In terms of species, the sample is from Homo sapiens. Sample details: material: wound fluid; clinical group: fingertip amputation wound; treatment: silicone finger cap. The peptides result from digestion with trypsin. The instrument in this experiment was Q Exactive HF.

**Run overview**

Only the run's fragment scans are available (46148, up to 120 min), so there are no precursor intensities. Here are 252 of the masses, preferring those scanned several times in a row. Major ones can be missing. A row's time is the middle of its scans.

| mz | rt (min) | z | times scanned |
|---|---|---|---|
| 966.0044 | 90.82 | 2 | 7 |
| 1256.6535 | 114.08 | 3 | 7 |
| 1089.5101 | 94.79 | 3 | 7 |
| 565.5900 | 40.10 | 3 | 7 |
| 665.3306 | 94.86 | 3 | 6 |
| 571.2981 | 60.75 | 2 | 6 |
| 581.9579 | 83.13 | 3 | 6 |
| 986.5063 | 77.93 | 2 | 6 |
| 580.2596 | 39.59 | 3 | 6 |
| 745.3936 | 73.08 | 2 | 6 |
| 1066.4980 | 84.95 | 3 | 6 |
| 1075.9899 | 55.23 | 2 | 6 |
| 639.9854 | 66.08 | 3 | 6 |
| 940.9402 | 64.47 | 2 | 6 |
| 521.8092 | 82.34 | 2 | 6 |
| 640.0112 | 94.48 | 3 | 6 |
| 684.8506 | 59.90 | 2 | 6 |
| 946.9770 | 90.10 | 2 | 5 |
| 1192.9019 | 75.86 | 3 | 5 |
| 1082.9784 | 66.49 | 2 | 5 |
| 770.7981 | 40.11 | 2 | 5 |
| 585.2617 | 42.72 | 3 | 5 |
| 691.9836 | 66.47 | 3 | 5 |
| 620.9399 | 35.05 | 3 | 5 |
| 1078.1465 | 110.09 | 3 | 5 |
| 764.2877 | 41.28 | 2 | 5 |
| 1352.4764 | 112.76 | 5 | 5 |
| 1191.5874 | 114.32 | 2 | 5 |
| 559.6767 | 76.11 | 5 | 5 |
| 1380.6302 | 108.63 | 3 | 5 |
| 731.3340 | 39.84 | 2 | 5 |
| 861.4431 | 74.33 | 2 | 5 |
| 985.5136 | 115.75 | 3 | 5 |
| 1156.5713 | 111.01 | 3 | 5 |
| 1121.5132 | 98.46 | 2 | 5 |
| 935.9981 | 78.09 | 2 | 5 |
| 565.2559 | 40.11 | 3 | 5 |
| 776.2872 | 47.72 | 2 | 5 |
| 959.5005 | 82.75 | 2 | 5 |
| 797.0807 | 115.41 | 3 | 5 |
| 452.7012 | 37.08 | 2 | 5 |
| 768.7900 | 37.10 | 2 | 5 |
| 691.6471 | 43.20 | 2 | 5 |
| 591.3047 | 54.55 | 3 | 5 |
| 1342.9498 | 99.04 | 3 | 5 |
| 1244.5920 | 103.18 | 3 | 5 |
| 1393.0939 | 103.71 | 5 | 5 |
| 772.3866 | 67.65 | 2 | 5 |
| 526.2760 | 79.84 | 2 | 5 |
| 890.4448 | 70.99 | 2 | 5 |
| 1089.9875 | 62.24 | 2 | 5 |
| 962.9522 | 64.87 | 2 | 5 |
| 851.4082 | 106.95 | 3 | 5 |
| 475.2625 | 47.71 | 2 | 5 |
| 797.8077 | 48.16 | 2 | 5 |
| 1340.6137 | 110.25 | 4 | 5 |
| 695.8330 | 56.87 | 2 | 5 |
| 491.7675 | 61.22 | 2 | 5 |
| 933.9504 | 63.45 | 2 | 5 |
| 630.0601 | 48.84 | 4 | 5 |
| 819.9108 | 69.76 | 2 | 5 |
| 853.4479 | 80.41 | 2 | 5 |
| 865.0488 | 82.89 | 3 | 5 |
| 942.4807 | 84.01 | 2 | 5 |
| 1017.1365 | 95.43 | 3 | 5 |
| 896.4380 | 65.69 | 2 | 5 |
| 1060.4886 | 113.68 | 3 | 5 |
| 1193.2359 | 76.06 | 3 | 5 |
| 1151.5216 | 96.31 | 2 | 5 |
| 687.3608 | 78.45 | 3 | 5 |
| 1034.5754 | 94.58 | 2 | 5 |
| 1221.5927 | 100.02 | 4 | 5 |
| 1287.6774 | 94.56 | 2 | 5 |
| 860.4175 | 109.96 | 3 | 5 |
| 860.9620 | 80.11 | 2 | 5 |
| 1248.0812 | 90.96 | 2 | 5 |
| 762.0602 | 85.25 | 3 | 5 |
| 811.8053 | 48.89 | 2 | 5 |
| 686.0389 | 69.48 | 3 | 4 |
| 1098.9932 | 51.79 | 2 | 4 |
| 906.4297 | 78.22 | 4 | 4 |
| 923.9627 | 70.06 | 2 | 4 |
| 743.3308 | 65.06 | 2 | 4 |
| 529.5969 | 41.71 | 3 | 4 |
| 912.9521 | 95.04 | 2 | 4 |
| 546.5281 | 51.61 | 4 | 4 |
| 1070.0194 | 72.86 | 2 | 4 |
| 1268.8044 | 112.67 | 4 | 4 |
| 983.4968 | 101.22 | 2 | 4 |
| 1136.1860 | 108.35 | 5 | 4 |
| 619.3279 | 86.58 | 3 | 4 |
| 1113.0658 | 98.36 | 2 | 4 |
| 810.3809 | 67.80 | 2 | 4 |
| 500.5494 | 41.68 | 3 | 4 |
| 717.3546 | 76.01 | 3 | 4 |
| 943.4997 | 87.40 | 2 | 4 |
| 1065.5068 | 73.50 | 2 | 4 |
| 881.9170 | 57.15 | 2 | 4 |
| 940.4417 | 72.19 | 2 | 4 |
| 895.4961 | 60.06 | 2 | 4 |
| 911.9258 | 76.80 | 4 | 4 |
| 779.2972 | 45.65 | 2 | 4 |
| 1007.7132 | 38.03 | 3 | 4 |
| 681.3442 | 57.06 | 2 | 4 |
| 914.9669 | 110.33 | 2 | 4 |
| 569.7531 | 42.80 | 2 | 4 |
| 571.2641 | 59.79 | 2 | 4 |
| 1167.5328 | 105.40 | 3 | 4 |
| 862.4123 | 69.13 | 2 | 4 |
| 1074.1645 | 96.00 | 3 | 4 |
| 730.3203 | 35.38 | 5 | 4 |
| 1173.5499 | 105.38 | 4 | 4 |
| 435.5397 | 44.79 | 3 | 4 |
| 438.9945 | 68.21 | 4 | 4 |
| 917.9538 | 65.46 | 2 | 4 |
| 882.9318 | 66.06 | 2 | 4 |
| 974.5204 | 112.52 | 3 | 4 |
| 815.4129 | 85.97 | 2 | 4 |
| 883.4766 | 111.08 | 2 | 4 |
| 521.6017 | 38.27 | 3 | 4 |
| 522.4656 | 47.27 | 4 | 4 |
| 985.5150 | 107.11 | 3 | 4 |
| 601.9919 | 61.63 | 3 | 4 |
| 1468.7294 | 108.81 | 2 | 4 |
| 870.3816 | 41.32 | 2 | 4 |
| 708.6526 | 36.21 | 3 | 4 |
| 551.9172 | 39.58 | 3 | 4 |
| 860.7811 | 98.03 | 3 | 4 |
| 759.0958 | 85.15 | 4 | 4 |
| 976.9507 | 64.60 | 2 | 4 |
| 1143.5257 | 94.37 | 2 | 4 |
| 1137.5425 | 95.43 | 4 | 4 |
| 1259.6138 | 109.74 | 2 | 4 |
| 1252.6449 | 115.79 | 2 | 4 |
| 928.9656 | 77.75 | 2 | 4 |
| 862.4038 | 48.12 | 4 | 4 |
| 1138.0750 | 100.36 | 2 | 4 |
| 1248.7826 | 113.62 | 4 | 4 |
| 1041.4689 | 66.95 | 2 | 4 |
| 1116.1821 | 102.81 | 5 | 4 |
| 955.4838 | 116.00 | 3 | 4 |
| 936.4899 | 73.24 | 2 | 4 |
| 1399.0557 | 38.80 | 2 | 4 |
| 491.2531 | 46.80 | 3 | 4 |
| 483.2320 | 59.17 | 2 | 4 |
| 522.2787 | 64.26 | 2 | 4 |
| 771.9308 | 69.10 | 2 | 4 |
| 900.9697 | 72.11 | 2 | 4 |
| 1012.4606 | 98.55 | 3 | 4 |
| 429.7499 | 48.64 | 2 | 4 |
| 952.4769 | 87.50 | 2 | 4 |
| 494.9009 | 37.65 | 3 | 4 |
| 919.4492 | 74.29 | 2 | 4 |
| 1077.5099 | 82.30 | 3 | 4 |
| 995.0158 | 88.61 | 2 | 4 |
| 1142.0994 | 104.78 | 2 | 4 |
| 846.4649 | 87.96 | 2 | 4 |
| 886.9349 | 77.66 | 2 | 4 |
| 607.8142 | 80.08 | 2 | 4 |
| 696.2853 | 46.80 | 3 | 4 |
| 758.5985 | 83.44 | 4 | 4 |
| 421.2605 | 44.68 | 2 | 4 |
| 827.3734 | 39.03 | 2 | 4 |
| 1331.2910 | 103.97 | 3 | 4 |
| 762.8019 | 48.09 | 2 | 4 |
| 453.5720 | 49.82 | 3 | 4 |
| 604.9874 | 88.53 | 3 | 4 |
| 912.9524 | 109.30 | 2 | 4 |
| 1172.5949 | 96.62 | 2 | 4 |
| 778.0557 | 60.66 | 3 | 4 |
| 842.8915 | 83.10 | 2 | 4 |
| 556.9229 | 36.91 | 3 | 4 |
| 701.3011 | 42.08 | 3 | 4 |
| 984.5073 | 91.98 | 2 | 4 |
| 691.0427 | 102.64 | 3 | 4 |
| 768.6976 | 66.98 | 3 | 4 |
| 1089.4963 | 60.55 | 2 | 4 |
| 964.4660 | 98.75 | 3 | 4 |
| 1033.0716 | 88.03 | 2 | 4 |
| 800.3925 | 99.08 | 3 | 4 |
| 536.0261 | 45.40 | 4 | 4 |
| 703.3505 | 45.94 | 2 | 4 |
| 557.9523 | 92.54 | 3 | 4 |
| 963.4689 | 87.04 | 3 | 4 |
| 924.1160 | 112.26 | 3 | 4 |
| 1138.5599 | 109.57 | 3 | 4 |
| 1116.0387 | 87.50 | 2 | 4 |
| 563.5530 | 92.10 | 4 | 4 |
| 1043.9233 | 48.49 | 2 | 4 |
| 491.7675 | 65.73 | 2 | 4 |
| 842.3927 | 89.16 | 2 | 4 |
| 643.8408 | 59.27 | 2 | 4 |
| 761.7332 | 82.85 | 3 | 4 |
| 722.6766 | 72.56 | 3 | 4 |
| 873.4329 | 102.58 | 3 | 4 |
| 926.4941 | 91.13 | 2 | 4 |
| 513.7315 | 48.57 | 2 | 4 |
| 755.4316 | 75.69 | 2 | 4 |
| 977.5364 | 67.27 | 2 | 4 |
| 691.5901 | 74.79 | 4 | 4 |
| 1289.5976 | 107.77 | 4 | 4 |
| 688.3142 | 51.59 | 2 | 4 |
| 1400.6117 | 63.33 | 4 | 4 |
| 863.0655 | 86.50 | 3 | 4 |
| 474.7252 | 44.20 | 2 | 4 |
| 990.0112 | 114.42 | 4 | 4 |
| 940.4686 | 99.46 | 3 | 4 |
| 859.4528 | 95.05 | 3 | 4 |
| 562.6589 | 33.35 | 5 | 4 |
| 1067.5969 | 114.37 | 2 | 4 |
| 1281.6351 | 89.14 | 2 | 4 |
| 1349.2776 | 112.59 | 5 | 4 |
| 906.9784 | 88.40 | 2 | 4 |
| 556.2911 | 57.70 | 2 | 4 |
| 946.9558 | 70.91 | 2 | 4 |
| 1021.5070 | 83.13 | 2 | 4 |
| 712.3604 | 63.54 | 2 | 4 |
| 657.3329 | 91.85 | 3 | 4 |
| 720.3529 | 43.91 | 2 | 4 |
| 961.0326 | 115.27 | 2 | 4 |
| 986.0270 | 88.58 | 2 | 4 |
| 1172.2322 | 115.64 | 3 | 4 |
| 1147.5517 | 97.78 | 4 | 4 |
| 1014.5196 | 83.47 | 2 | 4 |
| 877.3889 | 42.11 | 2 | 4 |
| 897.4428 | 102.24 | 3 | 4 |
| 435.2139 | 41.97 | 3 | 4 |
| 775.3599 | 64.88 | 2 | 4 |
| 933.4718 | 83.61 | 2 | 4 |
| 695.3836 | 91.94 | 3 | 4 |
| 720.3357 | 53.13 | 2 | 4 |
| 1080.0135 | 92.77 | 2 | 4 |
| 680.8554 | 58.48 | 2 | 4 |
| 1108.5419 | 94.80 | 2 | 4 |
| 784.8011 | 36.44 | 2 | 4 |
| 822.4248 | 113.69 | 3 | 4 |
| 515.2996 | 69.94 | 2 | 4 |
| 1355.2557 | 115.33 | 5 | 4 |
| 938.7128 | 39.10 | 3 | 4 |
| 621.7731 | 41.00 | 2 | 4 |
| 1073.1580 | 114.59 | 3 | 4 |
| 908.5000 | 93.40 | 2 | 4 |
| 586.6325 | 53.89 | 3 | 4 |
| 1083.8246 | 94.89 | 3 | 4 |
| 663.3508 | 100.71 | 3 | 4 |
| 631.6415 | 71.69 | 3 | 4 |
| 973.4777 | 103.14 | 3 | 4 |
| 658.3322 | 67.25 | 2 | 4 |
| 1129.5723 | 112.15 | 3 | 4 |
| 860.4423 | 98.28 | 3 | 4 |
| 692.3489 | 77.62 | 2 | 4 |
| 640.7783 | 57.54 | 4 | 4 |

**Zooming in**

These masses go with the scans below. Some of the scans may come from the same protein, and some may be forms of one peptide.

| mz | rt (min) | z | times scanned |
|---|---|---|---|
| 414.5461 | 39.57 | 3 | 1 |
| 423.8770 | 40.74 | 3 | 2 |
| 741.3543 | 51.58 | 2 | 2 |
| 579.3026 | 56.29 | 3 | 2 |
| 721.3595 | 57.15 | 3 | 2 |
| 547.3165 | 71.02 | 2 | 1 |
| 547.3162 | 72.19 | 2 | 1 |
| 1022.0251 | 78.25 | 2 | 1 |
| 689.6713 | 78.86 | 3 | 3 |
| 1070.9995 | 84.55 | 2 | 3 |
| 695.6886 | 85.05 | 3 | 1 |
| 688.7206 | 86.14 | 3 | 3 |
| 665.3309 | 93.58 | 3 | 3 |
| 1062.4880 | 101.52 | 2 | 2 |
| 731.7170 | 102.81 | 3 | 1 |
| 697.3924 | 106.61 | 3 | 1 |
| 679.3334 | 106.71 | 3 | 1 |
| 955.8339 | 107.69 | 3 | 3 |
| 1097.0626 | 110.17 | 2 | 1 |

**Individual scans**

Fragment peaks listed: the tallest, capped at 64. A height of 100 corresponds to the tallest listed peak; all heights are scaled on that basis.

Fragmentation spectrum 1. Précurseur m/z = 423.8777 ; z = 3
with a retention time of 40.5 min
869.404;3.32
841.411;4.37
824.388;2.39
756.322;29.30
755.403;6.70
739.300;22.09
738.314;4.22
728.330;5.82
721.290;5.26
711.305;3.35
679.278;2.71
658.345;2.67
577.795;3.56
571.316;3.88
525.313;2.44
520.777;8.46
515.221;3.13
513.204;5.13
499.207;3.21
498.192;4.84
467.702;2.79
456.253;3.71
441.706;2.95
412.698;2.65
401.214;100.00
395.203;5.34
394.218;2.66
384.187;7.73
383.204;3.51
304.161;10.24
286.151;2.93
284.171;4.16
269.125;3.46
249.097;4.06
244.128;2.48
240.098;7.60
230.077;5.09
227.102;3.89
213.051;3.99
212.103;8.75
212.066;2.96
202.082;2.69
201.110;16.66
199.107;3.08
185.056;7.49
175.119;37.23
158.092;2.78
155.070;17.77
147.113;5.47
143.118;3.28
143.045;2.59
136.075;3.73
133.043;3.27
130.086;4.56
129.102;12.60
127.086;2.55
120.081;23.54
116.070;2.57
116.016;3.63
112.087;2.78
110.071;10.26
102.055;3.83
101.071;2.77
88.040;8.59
Hits: {"(+42.01)-DSNRPSGIPER": "75%"}
From: Immunoglobulin lambda variable 3-9 (IGLV3-9, A0A075B6K5) (or a close relative), if the peptide is right
Labelled peaks: imm. D (88.040); imm. E (102.055); imm. R-NH3 (112.087); y1-NH3+ (158.092); y1+ (175.119); PE-CO internal (199.107); y3++ (201.110); SN internal (202.082); PE internal (227.102); y2-H2O+ (286.151); y2+ (304.161); y3-H2O+ (383.204); y3-NH3+ (384.187); y3+ (401.214); y8++ (456.253); b4-NH3+ (498.192); b4+ (515.221); y5+ (571.316); y6+ (658.345); a7+ (728.330); b7-H2O+ (738.314); b7-NH3+ (739.300); y7+ (755.403); b7+ (756.322); a8+ (841.411); b8+ (869.404)

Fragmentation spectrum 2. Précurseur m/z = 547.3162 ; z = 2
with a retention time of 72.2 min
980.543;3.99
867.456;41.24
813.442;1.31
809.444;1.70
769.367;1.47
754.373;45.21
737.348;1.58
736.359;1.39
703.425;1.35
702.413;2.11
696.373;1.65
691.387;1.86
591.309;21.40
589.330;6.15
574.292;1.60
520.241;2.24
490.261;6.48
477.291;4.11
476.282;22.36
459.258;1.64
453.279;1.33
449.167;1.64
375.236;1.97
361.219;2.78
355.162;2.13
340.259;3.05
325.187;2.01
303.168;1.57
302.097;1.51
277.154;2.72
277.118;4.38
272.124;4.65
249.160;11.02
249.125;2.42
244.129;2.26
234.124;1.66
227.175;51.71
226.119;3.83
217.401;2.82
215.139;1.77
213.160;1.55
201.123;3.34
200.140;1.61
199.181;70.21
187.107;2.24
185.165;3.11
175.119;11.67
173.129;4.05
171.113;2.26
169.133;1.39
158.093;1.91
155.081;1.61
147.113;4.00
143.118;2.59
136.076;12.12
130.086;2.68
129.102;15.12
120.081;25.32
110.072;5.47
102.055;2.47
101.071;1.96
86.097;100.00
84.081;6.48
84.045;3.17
Hits: {"ILLYS(+27.99)STLR": "90%"}
From: Bridge-like lipid transfer protein family member 2 (BLTP2, Q14667)
Labelled peaks: imm. L/I (86.097); imm. Y (136.076); y1-NH3+ (158.093); y1+ (175.119); a2+ (199.181); TL internal (215.139); b2+ (227.175); LY-CO internal (249.160); LY internal (277.154); b3+ (340.259); y4-NH3+ (459.258); y4+ (476.282); y5+ (591.309); y6-H2O+ (736.359); y6-NH3+ (737.348); y6+ (754.373); y7+ (867.456); y8+ (980.543)

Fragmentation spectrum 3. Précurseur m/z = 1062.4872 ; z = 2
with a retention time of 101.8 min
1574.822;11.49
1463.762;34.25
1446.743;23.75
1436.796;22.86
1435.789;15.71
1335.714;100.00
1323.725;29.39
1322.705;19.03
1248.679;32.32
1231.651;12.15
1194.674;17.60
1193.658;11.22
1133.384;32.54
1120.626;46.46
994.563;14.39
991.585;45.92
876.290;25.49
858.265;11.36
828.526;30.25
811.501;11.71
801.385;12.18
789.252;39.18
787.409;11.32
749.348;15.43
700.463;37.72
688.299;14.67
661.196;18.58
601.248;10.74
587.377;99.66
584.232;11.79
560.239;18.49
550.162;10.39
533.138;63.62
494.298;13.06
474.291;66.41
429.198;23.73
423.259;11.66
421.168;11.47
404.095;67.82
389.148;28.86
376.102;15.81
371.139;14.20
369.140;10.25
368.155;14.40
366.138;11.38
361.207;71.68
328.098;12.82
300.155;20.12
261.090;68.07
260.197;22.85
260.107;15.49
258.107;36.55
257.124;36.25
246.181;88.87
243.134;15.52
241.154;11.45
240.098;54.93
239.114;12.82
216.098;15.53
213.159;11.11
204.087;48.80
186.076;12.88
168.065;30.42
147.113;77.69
Hits: {"C(+57.02)EMEQ(-17.03)QSQEYQILLDVK": "25%"}
From: Keratin, type I cytoskeletal 16 (KRT16, P08779) (or a close relative), if the peptide is right
Labelled peaks: y1+ (147.113); QS internal (216.098); Q(-17.03)Q internal (240.098); y2+ (246.181); QE internal (258.107); EM internal (261.090); y3+ (361.207); EQ(-17.03)Q internal (369.140); QEY internal (421.168); y4+ (474.291); b4+ (550.162); y5+ (587.377); b5+ (661.196); y6+ (700.463); b6+ (789.252); y7-NH3+ (811.501); y7+ (828.526); b7-H2O+ (858.265); b7+ (876.290); y8+ (991.585); y9+ (1120.626); b9+ (1133.384); y10-NH3+ (1231.651); y10+ (1248.679); y11+ (1335.714); y12-NH3+ (1446.743); y12+ (1463.762); y13+ (1574.822)

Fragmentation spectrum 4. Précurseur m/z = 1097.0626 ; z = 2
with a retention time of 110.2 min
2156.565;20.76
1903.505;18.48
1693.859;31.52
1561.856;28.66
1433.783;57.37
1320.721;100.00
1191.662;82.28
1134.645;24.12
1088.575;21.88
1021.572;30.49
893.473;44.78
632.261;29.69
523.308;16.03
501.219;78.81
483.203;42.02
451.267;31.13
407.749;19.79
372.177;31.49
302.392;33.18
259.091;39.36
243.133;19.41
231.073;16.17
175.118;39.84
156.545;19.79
Hits: {"(+42.01)-TDLEMQIEGLKEELAYLR": "85%"}
From: Keratin, type I cytoskeletal 16 (KRT16, P08779) (or a close relative)
Labelled peaks: y1+ (175.118); LE internal (243.133); b2+ (259.091); b3+ (372.177); y3+ (451.267); b4-H2O+ (483.203); b4+ (501.219); b5+ (632.261); y7+ (893.473); y8+ (1021.572); y9+ (1134.645); y10+ (1191.662); y11+ (1320.721); y12+ (1433.783); y13+ (1561.856)

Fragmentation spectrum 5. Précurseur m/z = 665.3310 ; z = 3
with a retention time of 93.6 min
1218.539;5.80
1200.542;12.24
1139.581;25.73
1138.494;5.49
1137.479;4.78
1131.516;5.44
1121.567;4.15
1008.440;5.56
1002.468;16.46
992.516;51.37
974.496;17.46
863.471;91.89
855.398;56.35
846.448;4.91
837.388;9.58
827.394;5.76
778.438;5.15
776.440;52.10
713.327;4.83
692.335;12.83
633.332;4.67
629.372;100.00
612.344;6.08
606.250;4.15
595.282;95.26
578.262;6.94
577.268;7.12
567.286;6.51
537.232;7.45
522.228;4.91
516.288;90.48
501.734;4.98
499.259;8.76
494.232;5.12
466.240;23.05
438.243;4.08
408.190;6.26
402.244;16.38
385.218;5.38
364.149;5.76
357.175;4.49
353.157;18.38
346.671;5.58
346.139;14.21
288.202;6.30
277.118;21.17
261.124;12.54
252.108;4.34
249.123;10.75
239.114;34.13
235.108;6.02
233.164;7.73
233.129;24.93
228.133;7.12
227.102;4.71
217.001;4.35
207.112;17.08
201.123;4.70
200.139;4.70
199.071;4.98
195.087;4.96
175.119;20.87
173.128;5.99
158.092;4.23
Hits: {"THNLEPYFESFINNLR": "99%"}
From: Keratin, type II cytoskeletal 1 (KRT1, P04264) (or a close relative)
Labelled peaks: y1-NH3+ (158.092); y1+ (175.119); NL-CO internal (200.139); SF-CO internal (207.112); EP internal (227.102); NL internal (228.133); PY-CO internal (233.129); SF internal (235.108); b2+ (239.114); FE-CO internal (249.123); HN internal (252.108); PY internal (261.124); FE internal (277.118); y2+ (288.202); FES-H2O internal (346.139); b6++ (346.671); b3+ (353.157); NLE internal (357.175); FES internal (364.149); y3-NH3+ (385.218); y3+ (402.244); PYF internal (408.190); a4+ (438.243); b4+ (466.240); HNLE internal (494.232); y4-NH3+ (499.259); b8++ (501.734); y4+ (516.288); EPYF internal (537.232); a5+ (567.286); b5-H2O+ (577.268); b5+ (595.282); y5-NH3+ (612.344); y5+ (629.372); b6+ (692.335); y6+ (776.440); b7-H2O+ (837.388); y7-NH3+ (846.448); b7+ (855.398); y7+ (863.471); y8-H2O+ (974.496); y8+ (992.516); b8+ (1002.468); y9-H2O+ (1121.567); b9+ (1131.516); y9+ (1139.581); b10+ (1218.539)

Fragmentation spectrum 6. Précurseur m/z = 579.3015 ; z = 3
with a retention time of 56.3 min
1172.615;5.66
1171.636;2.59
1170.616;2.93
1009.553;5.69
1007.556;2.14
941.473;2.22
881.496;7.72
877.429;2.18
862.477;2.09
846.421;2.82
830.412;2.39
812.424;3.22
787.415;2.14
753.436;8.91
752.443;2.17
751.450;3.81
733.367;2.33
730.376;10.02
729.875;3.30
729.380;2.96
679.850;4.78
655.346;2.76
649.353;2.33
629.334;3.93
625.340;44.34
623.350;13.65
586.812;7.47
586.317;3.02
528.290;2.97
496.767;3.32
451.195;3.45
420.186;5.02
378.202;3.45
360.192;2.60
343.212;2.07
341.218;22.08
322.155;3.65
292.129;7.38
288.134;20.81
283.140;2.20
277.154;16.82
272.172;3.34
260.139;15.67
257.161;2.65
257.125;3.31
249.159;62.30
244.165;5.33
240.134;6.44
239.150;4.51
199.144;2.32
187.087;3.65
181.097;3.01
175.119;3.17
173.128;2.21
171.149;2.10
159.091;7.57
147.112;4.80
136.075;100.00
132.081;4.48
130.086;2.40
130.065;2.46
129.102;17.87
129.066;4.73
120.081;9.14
Hits: {"YLTWYQQKPGQAPR": "99%"}
From: Probable non-functional immunoglobulin kappa variable 3-7 (IGKV3-7, A0A075B6H7)
Labelled peaks: imm. Y (136.075); imm. W (159.091); y1+ (175.119); a2+ (249.159); QQ internal (257.125); QK internal (257.161); TW-CO internal (260.139); y2+ (272.172); b2+ (277.154); PGQ internal (283.140); TW internal (288.134); YQ internal (292.129); y3+ (343.212); b3-H2O+ (360.192); b3+ (378.202); YQQ internal (420.186); TWY internal (451.195); y9-NH3++ (496.767); y5+ (528.290); y10++ (586.812); y6+ (625.340); y11++ (679.850); y12++ (730.376); y7+ (753.436); y8+ (881.496); y9+ (1009.553); y10+ (1172.615)

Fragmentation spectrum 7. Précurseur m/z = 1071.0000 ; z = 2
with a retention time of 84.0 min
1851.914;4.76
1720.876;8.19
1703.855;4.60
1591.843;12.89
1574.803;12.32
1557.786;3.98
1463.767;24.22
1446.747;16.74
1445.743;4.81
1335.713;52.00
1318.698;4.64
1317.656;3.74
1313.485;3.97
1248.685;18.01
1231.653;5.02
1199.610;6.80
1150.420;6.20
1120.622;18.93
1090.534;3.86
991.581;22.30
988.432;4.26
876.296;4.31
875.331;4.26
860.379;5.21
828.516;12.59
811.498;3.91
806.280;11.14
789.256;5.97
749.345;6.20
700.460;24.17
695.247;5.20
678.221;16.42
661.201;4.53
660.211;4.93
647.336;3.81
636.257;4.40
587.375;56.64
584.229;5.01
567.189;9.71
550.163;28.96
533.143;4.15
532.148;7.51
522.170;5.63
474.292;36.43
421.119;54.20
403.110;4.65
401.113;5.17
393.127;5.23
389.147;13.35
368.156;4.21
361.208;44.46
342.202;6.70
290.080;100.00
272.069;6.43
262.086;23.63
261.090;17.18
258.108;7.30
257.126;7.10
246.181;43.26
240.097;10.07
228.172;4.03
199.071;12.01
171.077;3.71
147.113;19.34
Hits: {"C(+57.02)EMEQQSQEYQILLDVK": "99%"}
From: Keratin, type I cytoskeletal 16 (KRT16, P08779) (or a close relative)
Labelled peaks: y1+ (147.113); y2-H2O+ (228.172); EQ-H2O internal (240.097); y2+ (246.181); QQ internal (257.126); EQ internal (258.108); EM internal (261.090); a2+ (262.086); b2-H2O+ (272.069); b2+ (290.080); LLD internal (342.202); y3+ (361.208); MEQ internal (389.147); a3+ (393.127); b3-H2O+ (403.110); b3+ (421.119); y4+ (474.292); a4+ (522.170); b4-H2O+ (532.148); b4+ (550.163); y5+ (587.375); b5-H2O+ (660.211); b5-NH3+ (661.201); b5+ (678.221); y6+ (700.460); b6-NH3+ (789.256); b6+ (806.280); y7-NH3+ (811.498); y7+ (828.516); y8+ (991.581); y9+ (1120.622); b9+ (1150.420); y10-NH3+ (1231.653); y10+ (1248.685); b10+ (1313.485); y11-NH3+ (1318.698); y11+ (1335.713); y12-NH3+ (1446.747); y12+ (1463.767); y13-NH3+ (1574.803); y13+ (1591.843); y14-NH3+ (1703.855); y14+ (1720.876); y15+ (1851.914)

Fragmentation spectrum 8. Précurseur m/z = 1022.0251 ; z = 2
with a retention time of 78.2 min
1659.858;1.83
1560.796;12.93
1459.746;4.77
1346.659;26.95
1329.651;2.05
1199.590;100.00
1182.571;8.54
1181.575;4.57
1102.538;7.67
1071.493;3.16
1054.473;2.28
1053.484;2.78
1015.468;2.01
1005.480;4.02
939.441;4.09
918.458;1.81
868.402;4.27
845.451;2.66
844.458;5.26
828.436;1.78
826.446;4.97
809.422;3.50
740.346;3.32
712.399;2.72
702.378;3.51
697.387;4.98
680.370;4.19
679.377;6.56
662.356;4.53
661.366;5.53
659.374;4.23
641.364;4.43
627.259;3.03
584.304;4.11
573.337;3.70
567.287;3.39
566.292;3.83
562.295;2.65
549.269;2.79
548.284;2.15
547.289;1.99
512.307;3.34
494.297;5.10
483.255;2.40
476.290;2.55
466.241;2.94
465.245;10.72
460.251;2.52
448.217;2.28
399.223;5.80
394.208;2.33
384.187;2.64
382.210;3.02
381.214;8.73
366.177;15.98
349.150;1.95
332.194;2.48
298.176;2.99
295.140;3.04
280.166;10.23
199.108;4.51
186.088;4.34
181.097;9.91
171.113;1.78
Hits: {"ANPTVTLFPPSSEELQANK": "99%"}
From: Immunoglobulin lambda-1 light chain (P0DOX8) (or a close relative)
Labelled peaks: PT-CO internal (171.113); PT-H2O internal (181.097); b2+ (186.088); PT internal (199.108); PTV-H2O internal (280.166); PTV internal (298.176); y3+ (332.194); b4-H2O+ (366.177); b4+ (384.187); PTVT internal (399.223); y4+ (460.251); b5-H2O+ (465.245); b5+ (483.255); PTVTL internal (512.307); b6-H2O+ (566.292); y5+ (573.337); b6+ (584.304); PPSSEE internal (627.259); PTVTLF internal (659.374); b7-H2O+ (679.377); b7+ (697.387); y6+ (702.378); b8-H2O+ (826.446); b8+ (844.458); y8+ (918.458); y9+ (1005.480); y10+ (1102.538); y11-H2O+ (1181.575); y11-NH3+ (1182.571); y11+ (1199.590); y12+ (1346.659); y13+ (1459.746); y14+ (1560.796); y15+ (1659.858)

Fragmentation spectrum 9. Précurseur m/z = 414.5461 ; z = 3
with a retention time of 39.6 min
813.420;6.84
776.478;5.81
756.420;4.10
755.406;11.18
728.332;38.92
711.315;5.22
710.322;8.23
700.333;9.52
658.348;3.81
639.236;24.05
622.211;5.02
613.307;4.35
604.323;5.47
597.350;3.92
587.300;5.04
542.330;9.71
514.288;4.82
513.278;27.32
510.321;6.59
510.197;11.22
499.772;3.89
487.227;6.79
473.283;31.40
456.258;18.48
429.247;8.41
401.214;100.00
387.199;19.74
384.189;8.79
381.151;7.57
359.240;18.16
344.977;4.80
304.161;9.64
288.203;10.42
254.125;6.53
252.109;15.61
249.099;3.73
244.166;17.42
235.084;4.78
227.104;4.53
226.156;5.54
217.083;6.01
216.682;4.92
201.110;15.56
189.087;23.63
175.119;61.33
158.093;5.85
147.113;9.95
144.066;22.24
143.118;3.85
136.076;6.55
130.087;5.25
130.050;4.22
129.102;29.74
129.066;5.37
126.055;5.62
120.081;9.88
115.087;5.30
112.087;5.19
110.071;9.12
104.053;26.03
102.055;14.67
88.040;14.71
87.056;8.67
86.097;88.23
Hits: not identified

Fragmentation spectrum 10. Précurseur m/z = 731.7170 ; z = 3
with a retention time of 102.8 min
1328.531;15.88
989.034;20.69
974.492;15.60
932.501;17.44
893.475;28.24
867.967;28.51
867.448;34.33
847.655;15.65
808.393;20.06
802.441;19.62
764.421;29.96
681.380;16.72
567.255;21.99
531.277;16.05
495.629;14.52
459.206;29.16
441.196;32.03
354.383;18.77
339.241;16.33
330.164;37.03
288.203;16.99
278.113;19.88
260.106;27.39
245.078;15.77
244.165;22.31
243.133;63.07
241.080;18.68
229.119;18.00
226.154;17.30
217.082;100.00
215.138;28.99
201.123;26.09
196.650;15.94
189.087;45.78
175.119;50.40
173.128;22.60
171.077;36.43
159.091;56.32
Hits: {"TDLEMQIEGLK(+42.05)EELAYLR": "35%"}
From: Keratin, type I cytoskeletal 16 (KRT16, P08779) (or a close relative), if the peptide is right
Labelled peaks: y1+ (175.119); a2+ (189.087); DL-CO internal (201.123); LE-CO internal (215.138); b2+ (217.082); DL internal (229.119); LE internal (243.133); MQ internal (260.106); y2+ (288.203); b3+ (330.164); b4-H2O+ (441.196); b4+ (459.206); y6+ (764.421); y13++ (802.441); y14++ (867.967); y7+ (893.475); y15++ (932.501); y16++ (989.034)

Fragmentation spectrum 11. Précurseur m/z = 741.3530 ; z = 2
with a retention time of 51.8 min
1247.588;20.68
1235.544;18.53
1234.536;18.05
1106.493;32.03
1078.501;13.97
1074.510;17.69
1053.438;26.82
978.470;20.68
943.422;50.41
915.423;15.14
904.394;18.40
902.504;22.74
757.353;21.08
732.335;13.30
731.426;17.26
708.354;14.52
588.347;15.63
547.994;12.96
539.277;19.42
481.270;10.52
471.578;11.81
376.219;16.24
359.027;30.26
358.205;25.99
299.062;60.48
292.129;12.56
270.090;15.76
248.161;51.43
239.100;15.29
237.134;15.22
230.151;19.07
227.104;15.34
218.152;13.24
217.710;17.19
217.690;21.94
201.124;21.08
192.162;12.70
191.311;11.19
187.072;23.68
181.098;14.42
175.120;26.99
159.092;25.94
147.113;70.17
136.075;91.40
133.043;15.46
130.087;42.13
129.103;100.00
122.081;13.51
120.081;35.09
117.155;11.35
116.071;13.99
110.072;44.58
Hits: no reliable match

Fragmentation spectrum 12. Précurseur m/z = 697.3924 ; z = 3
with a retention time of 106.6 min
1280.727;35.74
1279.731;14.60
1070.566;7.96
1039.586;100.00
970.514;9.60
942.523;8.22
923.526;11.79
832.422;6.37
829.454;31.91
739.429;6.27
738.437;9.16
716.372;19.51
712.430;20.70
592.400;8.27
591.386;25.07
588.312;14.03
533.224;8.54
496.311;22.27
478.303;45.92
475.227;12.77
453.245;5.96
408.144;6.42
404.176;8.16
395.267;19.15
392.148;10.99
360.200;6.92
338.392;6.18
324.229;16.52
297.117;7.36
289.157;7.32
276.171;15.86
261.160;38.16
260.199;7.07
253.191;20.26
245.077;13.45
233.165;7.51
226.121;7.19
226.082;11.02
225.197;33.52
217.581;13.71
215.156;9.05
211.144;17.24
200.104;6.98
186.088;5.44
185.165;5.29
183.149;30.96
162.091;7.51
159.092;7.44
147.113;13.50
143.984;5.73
Hits: {"(+26.02)-IIAATIENAQPILQIDNAR": "90%"}
From: Keratin, type I cytoskeletal 16 (KRT16, P08779) (or a close relative)
Labelled peaks: PI-CO internal (183.149); NA internal (186.088); AQ internal (200.104); PI internal (211.144); a2+ (225.197); QP internal (226.121); b2+ (253.191); b3+ (324.229); y3+ (360.200); b4+ (395.267); y4+ (475.227); b5-H2O+ (478.303); b5+ (496.311); y5+ (588.312); b6-H2O+ (591.386); y6+ (716.372); b7+ (738.437); y7+ (829.454); b9+ (923.526); y9+ (1039.586)

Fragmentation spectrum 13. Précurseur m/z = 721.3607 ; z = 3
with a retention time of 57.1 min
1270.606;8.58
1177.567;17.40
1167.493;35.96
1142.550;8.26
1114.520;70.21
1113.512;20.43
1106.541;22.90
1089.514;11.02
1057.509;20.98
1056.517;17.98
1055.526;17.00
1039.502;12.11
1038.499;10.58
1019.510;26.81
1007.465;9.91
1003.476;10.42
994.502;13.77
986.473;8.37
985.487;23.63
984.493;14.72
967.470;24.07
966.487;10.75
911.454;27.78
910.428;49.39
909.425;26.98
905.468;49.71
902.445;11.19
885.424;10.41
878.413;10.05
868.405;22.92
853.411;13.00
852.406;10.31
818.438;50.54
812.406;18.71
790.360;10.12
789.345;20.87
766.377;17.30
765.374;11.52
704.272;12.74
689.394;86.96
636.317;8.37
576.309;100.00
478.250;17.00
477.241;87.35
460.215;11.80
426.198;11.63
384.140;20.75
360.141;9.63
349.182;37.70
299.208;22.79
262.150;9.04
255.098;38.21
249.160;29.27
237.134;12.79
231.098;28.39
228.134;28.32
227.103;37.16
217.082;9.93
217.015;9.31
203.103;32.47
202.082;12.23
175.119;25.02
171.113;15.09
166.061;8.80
Hits: {"TEELNK(+42.01)EVASNSELVQSSR": "80%"}
From: Keratin, type I cytoskeletal 16 (KRT16, P08779) (or a close relative), if the peptide is right
Labelled peaks: VA internal (171.113); y1+ (175.119); SN internal (202.082); a2+ (203.103); SE internal (217.082); LN internal (228.134); b2+ (231.098); y2+ (262.150); y3+ (349.182); b3+ (360.141); y4-NH3+ (460.215); y4+ (477.241); y5+ (576.309); y6+ (689.394); y7+ (818.438); b7-H2O+ (868.405); y8+ (905.468); y17++ (966.487); b8-H2O+ (967.470); b8+ (985.487); y9+ (1019.510); b9-NH3+ (1039.502); b9+ (1056.517); y10-NH3+ (1089.514); y10+ (1106.541)

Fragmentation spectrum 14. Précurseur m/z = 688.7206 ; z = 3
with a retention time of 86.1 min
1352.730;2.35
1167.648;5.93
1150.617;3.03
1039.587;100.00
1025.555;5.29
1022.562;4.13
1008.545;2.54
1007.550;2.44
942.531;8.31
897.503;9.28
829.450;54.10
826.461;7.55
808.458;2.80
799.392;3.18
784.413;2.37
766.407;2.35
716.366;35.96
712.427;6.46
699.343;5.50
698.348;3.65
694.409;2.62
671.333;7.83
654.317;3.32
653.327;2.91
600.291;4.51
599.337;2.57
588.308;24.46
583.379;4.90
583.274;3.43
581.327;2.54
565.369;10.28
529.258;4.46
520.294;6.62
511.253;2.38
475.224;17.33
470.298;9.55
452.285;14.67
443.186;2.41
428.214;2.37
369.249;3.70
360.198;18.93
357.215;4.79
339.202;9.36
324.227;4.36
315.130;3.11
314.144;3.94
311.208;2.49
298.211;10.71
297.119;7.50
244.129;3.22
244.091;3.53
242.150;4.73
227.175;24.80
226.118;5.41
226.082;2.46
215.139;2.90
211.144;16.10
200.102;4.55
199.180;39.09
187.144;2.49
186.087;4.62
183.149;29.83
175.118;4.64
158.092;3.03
Compared with scan 12, the neutral mass is about 26.02 Da lighter. The peaks in common include scan 12's y3+, y4+, y5+, y6+, y7+ and y9+. Shifted by that mass: that scan's b2+ to 227.175, b3+ to 298.211, b4+ to 369.249, b5+ to 470.298, b7+ to 712.427.
Hits: {"IIAATIENAQPILQIDNAR": "99%"}
From: Keratin, type I cytoskeletal 16 (KRT16, P08779) (or a close relative)
Labelled peaks: y1-NH3+ (158.092); y1+ (175.118); PI-CO internal (183.149); NA internal (186.087); TI-CO internal (187.144); a2+ (199.180); AQ internal (200.102); PI internal (211.144); TI internal (215.139); EN-H2O internal (226.082); QP internal (226.118); b2+ (227.175); LQ internal (242.150); EN internal (244.091); AAT internal (244.129); ENA-H2O internal (297.119); b3+ (298.211); NAQ internal (314.144); ENA internal (315.130); PIL internal (324.227); QPI internal (339.202); IAAT internal (357.215); y3+ (360.198); b4+ (369.249); IENA internal (428.214); ENAQ internal (443.186); b5-H2O+ (452.285); b5+ (470.298); y4+ (475.224); y9++ (520.294); b6-H2O+ (565.369); b6+ (583.379); y5+ (588.308); b7-H2O+ (694.409); y6-NH3+ (699.343); b7+ (712.427); y6+ (716.366); b8-H2O+ (808.458); b8+ (826.461); y7+ (829.450); b9+ (897.503); y8+ (942.531); b10-H2O+ (1007.550); b10-H2O+ isotope (1008.545); y9-NH3+ (1022.562); b10+ (1025.555); y9+ (1039.587); y10-NH3+ (1150.617); y10+ (1167.648); y12+ (1352.730)

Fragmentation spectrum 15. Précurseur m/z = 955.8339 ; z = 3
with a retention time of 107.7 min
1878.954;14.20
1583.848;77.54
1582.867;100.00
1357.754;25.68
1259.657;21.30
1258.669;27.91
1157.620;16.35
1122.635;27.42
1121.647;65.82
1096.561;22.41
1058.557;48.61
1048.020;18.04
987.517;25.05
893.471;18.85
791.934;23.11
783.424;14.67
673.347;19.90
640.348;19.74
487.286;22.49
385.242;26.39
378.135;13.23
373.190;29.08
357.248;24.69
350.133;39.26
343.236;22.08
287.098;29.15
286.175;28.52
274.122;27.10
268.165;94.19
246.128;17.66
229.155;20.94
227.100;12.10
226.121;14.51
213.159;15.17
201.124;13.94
Hits: {"ATLVC(+57.02)LISDFYPGAVTVAWKADGSPVK": "90%"}
From: Immunoglobulin lambda-1 light chain (P0DOX8) (or a close relative)
Labelled peaks: IS internal (201.124); LV internal (213.159); y2-NH3+ (229.155); b3-H2O+ (268.165); C(+57.02)L internal (274.122); b3+ (286.175); y3+ (343.236); SDF internal (350.133); a4+ (357.248); LVC(+57.02) internal (373.190); b4+ (385.242); y5+ (487.286); b6-H2O+ (640.348); y7+ (673.347); y8-H2O+ (783.424); y16++ (791.934); y9+ (987.517); y20++ (1048.020); y10+ (1058.557); y11+ (1157.620); y12+ (1258.669); y13+ (1357.754); y16+ (1582.867); b18+ (1878.954)

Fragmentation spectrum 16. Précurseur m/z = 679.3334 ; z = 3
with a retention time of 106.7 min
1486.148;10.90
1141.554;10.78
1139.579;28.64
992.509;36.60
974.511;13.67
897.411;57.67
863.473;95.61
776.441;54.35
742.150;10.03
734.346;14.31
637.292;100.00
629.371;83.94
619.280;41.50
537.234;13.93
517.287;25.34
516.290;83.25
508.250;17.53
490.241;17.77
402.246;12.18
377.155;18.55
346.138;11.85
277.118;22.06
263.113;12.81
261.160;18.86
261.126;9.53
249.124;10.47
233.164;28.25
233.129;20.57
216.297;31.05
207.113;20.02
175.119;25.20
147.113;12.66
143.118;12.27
Compared with scan 5, this peptide measures about 42.01 Da heavier. The peaks in common include that scan's y1+, y3+, y4+, y5+, y6+, y7+, y8+ and y9+. Moved by the same mass: that scan's b4+ to 508.250, b5+ to 637.292, b6+ to 734.346, b7+ to 897.411.
Hits: {"(+42.01)-THNLEPYFESFINNLR": "90%"}
From: Keratin, type II cytoskeletal 1 (KRT1, P04264) (or a close relative)
Labelled peaks: y1+ (175.119); FI-CO internal (233.164); FE-CO internal (249.124); FI internal (261.160); b2-H2O+ (263.113); FE internal (277.118); b3-H2O+ (377.155); y3+ (402.246); b4-H2O+ (490.241); b4+ (508.250); y4+ (516.290); EPYF internal (537.234); b5-H2O+ (619.280); y5+ (629.371); b5+ (637.292); b6+ (734.346); y6+ (776.441); y7+ (863.473); b7+ (897.411); y8-H2O+ (974.511); y8+ (992.509); y9+ (1139.579)

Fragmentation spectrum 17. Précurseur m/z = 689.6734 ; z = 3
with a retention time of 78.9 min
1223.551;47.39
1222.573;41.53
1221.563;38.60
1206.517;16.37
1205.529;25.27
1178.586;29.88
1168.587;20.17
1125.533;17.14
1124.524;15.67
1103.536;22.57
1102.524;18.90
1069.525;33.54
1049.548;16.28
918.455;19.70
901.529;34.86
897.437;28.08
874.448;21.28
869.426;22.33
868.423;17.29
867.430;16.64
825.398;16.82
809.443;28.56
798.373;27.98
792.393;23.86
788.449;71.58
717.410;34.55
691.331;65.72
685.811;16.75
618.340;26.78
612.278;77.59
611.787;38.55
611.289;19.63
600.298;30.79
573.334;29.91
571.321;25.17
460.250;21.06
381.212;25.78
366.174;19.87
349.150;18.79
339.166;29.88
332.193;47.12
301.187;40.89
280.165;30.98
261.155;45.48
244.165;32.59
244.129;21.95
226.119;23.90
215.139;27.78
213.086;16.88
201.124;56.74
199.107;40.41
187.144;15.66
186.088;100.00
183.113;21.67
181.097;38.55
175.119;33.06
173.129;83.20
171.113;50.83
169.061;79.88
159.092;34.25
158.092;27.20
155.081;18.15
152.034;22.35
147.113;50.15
Hits: not identified

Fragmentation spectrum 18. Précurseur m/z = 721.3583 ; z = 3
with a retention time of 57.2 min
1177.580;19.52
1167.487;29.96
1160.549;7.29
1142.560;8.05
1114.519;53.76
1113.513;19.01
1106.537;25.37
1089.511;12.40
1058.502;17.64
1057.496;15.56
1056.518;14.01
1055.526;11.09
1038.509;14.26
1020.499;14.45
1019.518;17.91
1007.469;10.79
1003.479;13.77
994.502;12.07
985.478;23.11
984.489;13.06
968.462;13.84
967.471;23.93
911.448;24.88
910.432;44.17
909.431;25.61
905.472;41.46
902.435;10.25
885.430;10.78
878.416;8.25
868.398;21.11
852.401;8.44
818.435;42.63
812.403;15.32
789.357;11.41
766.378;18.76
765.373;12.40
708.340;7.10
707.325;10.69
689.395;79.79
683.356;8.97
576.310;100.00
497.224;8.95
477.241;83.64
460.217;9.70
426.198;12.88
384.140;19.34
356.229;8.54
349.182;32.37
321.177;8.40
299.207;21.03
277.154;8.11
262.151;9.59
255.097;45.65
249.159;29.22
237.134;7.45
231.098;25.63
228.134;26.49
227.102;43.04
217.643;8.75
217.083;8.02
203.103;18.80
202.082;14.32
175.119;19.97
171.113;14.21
Hits: {"(+42.01)-TEELNKEVASNSELVQSSR": "70%", "TEELNK(+42.01)EVASNSELVQSSR": "15%"}
From: Keratin, type I cytoskeletal 16 (KRT16, P08779) (or a close relative)
Labelled peaks for the leading candidate: VA internal (171.113); y1+ (175.119); SN internal (202.082); SE internal (217.083); LN internal (228.134); b2-H2O+ (255.097); y2+ (262.151); y3+ (349.182); LNK internal (356.229); b3-H2O+ (384.140); y4-NH3+ (460.217); y4+ (477.241); b4-H2O+ (497.224); y5+ (576.310); y6+ (689.395); y7+ (818.435); b7-H2O+ (868.398); y8+ (905.472); b8-H2O+ (967.471); b8-NH3+ (968.462); b8+ (985.478); y9+ (1019.518); b9-H2O+ (1038.509); b9+ (1056.518); y10-NH3+ (1089.511); y10+ (1106.537); y11-NH3+ (1160.549); y11+ (1177.580)

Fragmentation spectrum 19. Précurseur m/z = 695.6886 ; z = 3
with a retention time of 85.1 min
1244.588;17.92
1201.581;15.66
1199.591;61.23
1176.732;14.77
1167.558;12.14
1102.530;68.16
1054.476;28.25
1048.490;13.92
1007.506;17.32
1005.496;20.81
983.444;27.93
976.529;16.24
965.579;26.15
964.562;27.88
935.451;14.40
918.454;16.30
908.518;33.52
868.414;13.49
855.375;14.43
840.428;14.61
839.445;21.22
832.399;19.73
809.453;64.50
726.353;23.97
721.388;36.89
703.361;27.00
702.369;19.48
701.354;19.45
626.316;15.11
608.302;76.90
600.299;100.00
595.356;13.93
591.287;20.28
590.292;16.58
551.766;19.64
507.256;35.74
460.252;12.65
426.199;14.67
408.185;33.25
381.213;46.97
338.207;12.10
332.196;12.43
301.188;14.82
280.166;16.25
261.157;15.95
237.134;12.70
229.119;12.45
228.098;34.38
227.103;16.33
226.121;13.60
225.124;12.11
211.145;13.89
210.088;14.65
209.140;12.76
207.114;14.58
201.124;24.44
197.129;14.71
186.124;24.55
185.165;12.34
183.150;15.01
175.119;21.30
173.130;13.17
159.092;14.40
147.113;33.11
Relative to scan 8, this peptide measures about 42.01 Da heavier. The peaks in common include that scan's y3+, y4+, y6+, y8+, y9+, y10+ and y11+. Shifted by that mass: scan 8's b2+ to 228.098, b4+ to 426.199, b6+ to 626.316.
Hits: {"(+42.01)-ANPTVTLFPPSSEELQANK": "90%"}
From: Immunoglobulin lambda-1 light chain (P0DOX8) (or a close relative)
Labelled peaks: y1+ (147.113); TV-CO internal (173.130); TV internal (201.124); b2-H2O+ (210.088); b2+ (228.098); y2+ (261.157); y3+ (332.196); b4-H2O+ (408.185); b4+ (426.199); y4+ (460.252); b5-H2O+ (507.256); y10++ (551.766); y11-H2O++ (591.287); y11++ (600.299); b6-H2O+ (608.302); b6+ (626.316); y6+ (702.369); b7-H2O+ (721.388); y8+ (918.454); y9+ (1005.496); y10+ (1102.530); y11+ (1199.591)

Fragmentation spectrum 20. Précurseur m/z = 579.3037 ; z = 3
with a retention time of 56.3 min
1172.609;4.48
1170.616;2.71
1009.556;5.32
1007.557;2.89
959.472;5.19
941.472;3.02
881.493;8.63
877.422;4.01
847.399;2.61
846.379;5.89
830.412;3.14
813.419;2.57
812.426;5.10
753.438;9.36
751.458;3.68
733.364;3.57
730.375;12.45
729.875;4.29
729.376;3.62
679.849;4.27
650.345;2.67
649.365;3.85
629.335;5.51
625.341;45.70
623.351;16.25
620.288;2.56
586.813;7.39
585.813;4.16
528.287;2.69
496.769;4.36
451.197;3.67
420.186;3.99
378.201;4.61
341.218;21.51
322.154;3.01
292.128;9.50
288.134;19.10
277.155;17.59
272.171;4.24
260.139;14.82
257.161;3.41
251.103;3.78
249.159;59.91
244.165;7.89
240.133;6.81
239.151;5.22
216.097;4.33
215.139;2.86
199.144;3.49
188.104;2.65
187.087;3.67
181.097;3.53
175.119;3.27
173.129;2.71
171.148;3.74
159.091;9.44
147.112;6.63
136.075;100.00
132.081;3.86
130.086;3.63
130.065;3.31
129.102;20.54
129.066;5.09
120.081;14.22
Same precursor as scan 6 and at about the same time. Shared peaks include scan 6's y6+, y7+, y8+, y9+, y10+, y10++, y11++ and y12++.
Hits: {"YLTWYQQKPGQAPR": "99%"}
From: Probable non-functional immunoglobulin kappa variable 3-7 (IGKV3-7, A0A075B6H7)
Labelled peaks: imm. Y (136.075); imm. W (159.091); y1+ (175.119); LT internal (215.139); a2+ (249.159); QK internal (257.161); TW-CO internal (260.139); y2+ (272.171); b2+ (277.155); TW internal (288.134); YQ internal (292.128); b3+ (378.201); YQQ internal (420.186); TWY internal (451.197); y9-NH3++ (496.769); y5+ (528.287); y10++ (586.813); y6+ (625.341); y11++ (679.849); y12++ (730.375); y7+ (753.438); y8+ (881.493); y9+ (1009.556); y10+ (1172.609)

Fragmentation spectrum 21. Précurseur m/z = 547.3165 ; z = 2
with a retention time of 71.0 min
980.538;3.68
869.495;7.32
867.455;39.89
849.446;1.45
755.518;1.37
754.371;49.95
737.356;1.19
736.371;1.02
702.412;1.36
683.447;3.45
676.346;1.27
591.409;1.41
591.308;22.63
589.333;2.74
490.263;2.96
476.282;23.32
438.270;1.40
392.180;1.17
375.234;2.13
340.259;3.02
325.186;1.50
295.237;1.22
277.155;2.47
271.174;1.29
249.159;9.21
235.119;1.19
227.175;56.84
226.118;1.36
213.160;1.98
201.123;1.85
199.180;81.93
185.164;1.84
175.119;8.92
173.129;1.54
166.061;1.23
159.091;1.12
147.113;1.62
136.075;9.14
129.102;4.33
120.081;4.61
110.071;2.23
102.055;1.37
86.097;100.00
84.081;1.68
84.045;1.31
The same precursor as scan 2. Recurring here: that scan's b2+, b3+, y1+, y4+, y5+, y6+, y7+ and y8+.
Hits: {"ILLYS(+27.99)STLR": "90%"}
From: Bridge-like lipid transfer protein family member 2 (BLTP2, Q14667)
Labelled peaks: imm. L/I (86.097); imm. Y (136.075); y1+ (175.119); a2+ (199.180); b2+ (227.175); LY-CO internal (249.159); y2-NH3+ (271.174); LY internal (277.155); b3+ (340.259); LYS(+27.99) internal (392.180); y4+ (476.282); y5+ (591.308); y6+ (754.371); y7-H2O+ (849.446); y7+ (867.455); y8+ (980.538)

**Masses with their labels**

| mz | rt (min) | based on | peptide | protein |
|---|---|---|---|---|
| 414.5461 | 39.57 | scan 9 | unknown | - |
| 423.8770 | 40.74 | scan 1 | (+42.01)-DSNRPSGIPER (uncertain) | IGLV3-9 (or a close relative), if the peptide is right |
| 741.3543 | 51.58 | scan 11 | unknown | - |
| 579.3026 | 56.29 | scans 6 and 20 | YLTWYQQKPGQAPR | IGKV3-7 |
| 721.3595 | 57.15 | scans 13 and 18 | TEELNK(+42.01)EVASNSELVQSSR (uncertain) | KRT16 (or a close relative), if the peptide is right |
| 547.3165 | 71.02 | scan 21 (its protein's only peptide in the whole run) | ILLYS(+27.99)STLR | BLTP2 (rests on one peptide) |
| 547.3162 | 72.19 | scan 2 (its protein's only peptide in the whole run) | ILLYS(+27.99)STLR | BLTP2 (rests on one peptide) |
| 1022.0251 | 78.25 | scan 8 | ANPTVTLFPPSSEELQANK | Immunoglobulin lambda-1 light chain (P0DOX8) (or a close relative) |
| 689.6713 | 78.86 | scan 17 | unknown | - |
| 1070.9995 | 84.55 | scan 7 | C(+57.02)EMEQQSQEYQILLDVK | KRT16 (or a close relative) |
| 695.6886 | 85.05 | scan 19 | (+42.01)-ANPTVTLFPPSSEELQANK | Immunoglobulin lambda-1 light chain (P0DOX8) (or a close relative) |
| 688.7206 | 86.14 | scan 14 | IIAATIENAQPILQIDNAR | KRT16 (or a close relative) |
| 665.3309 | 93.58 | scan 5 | THNLEPYFESFINNLR | KRT1 (or a close relative) |
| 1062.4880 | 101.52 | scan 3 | C(+57.02)EMEQ(-17.03)QSQEYQILLDVK (only a guess) | KRT16 (or a close relative), if the peptide is right |
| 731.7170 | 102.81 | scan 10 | TDLEMQIEGLK(+42.05)EELAYLR (only a guess) | KRT16 (or a close relative), if the peptide is right |
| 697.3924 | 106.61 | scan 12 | (+26.02)-IIAATIENAQPILQIDNAR | KRT16 (or a close relative) |
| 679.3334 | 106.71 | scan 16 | (+42.01)-THNLEPYFESFINNLR | KRT1 (or a close relative) |
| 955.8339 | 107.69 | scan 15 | ATLVC(+57.02)LISDFYPGAVTVAWKADGSPVK | Immunoglobulin lambda-1 light chain (P0DOX8) (or a close relative) |
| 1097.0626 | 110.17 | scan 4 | (+42.01)-TDLEMQIEGLKEELAYLR | KRT16 (or a close relative) |

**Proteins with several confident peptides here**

- Scans 4, 7, 12, 14 and 18: 4 peptides of Keratin, type I cytoskeletal 16 (KRT16, P08779). These scans cover residues 178-196, 235-252, 312-330 and 391-407 of its 473 residues. Scans 3, 10 and 13 may belong here too.
- Scans 8, 15 and 19: 2 peptides of Immunoglobulin lambda-1 light chain (P0DOX8). These scans cover residues 115-160 of its 216 residues. Each could also come from a close relative.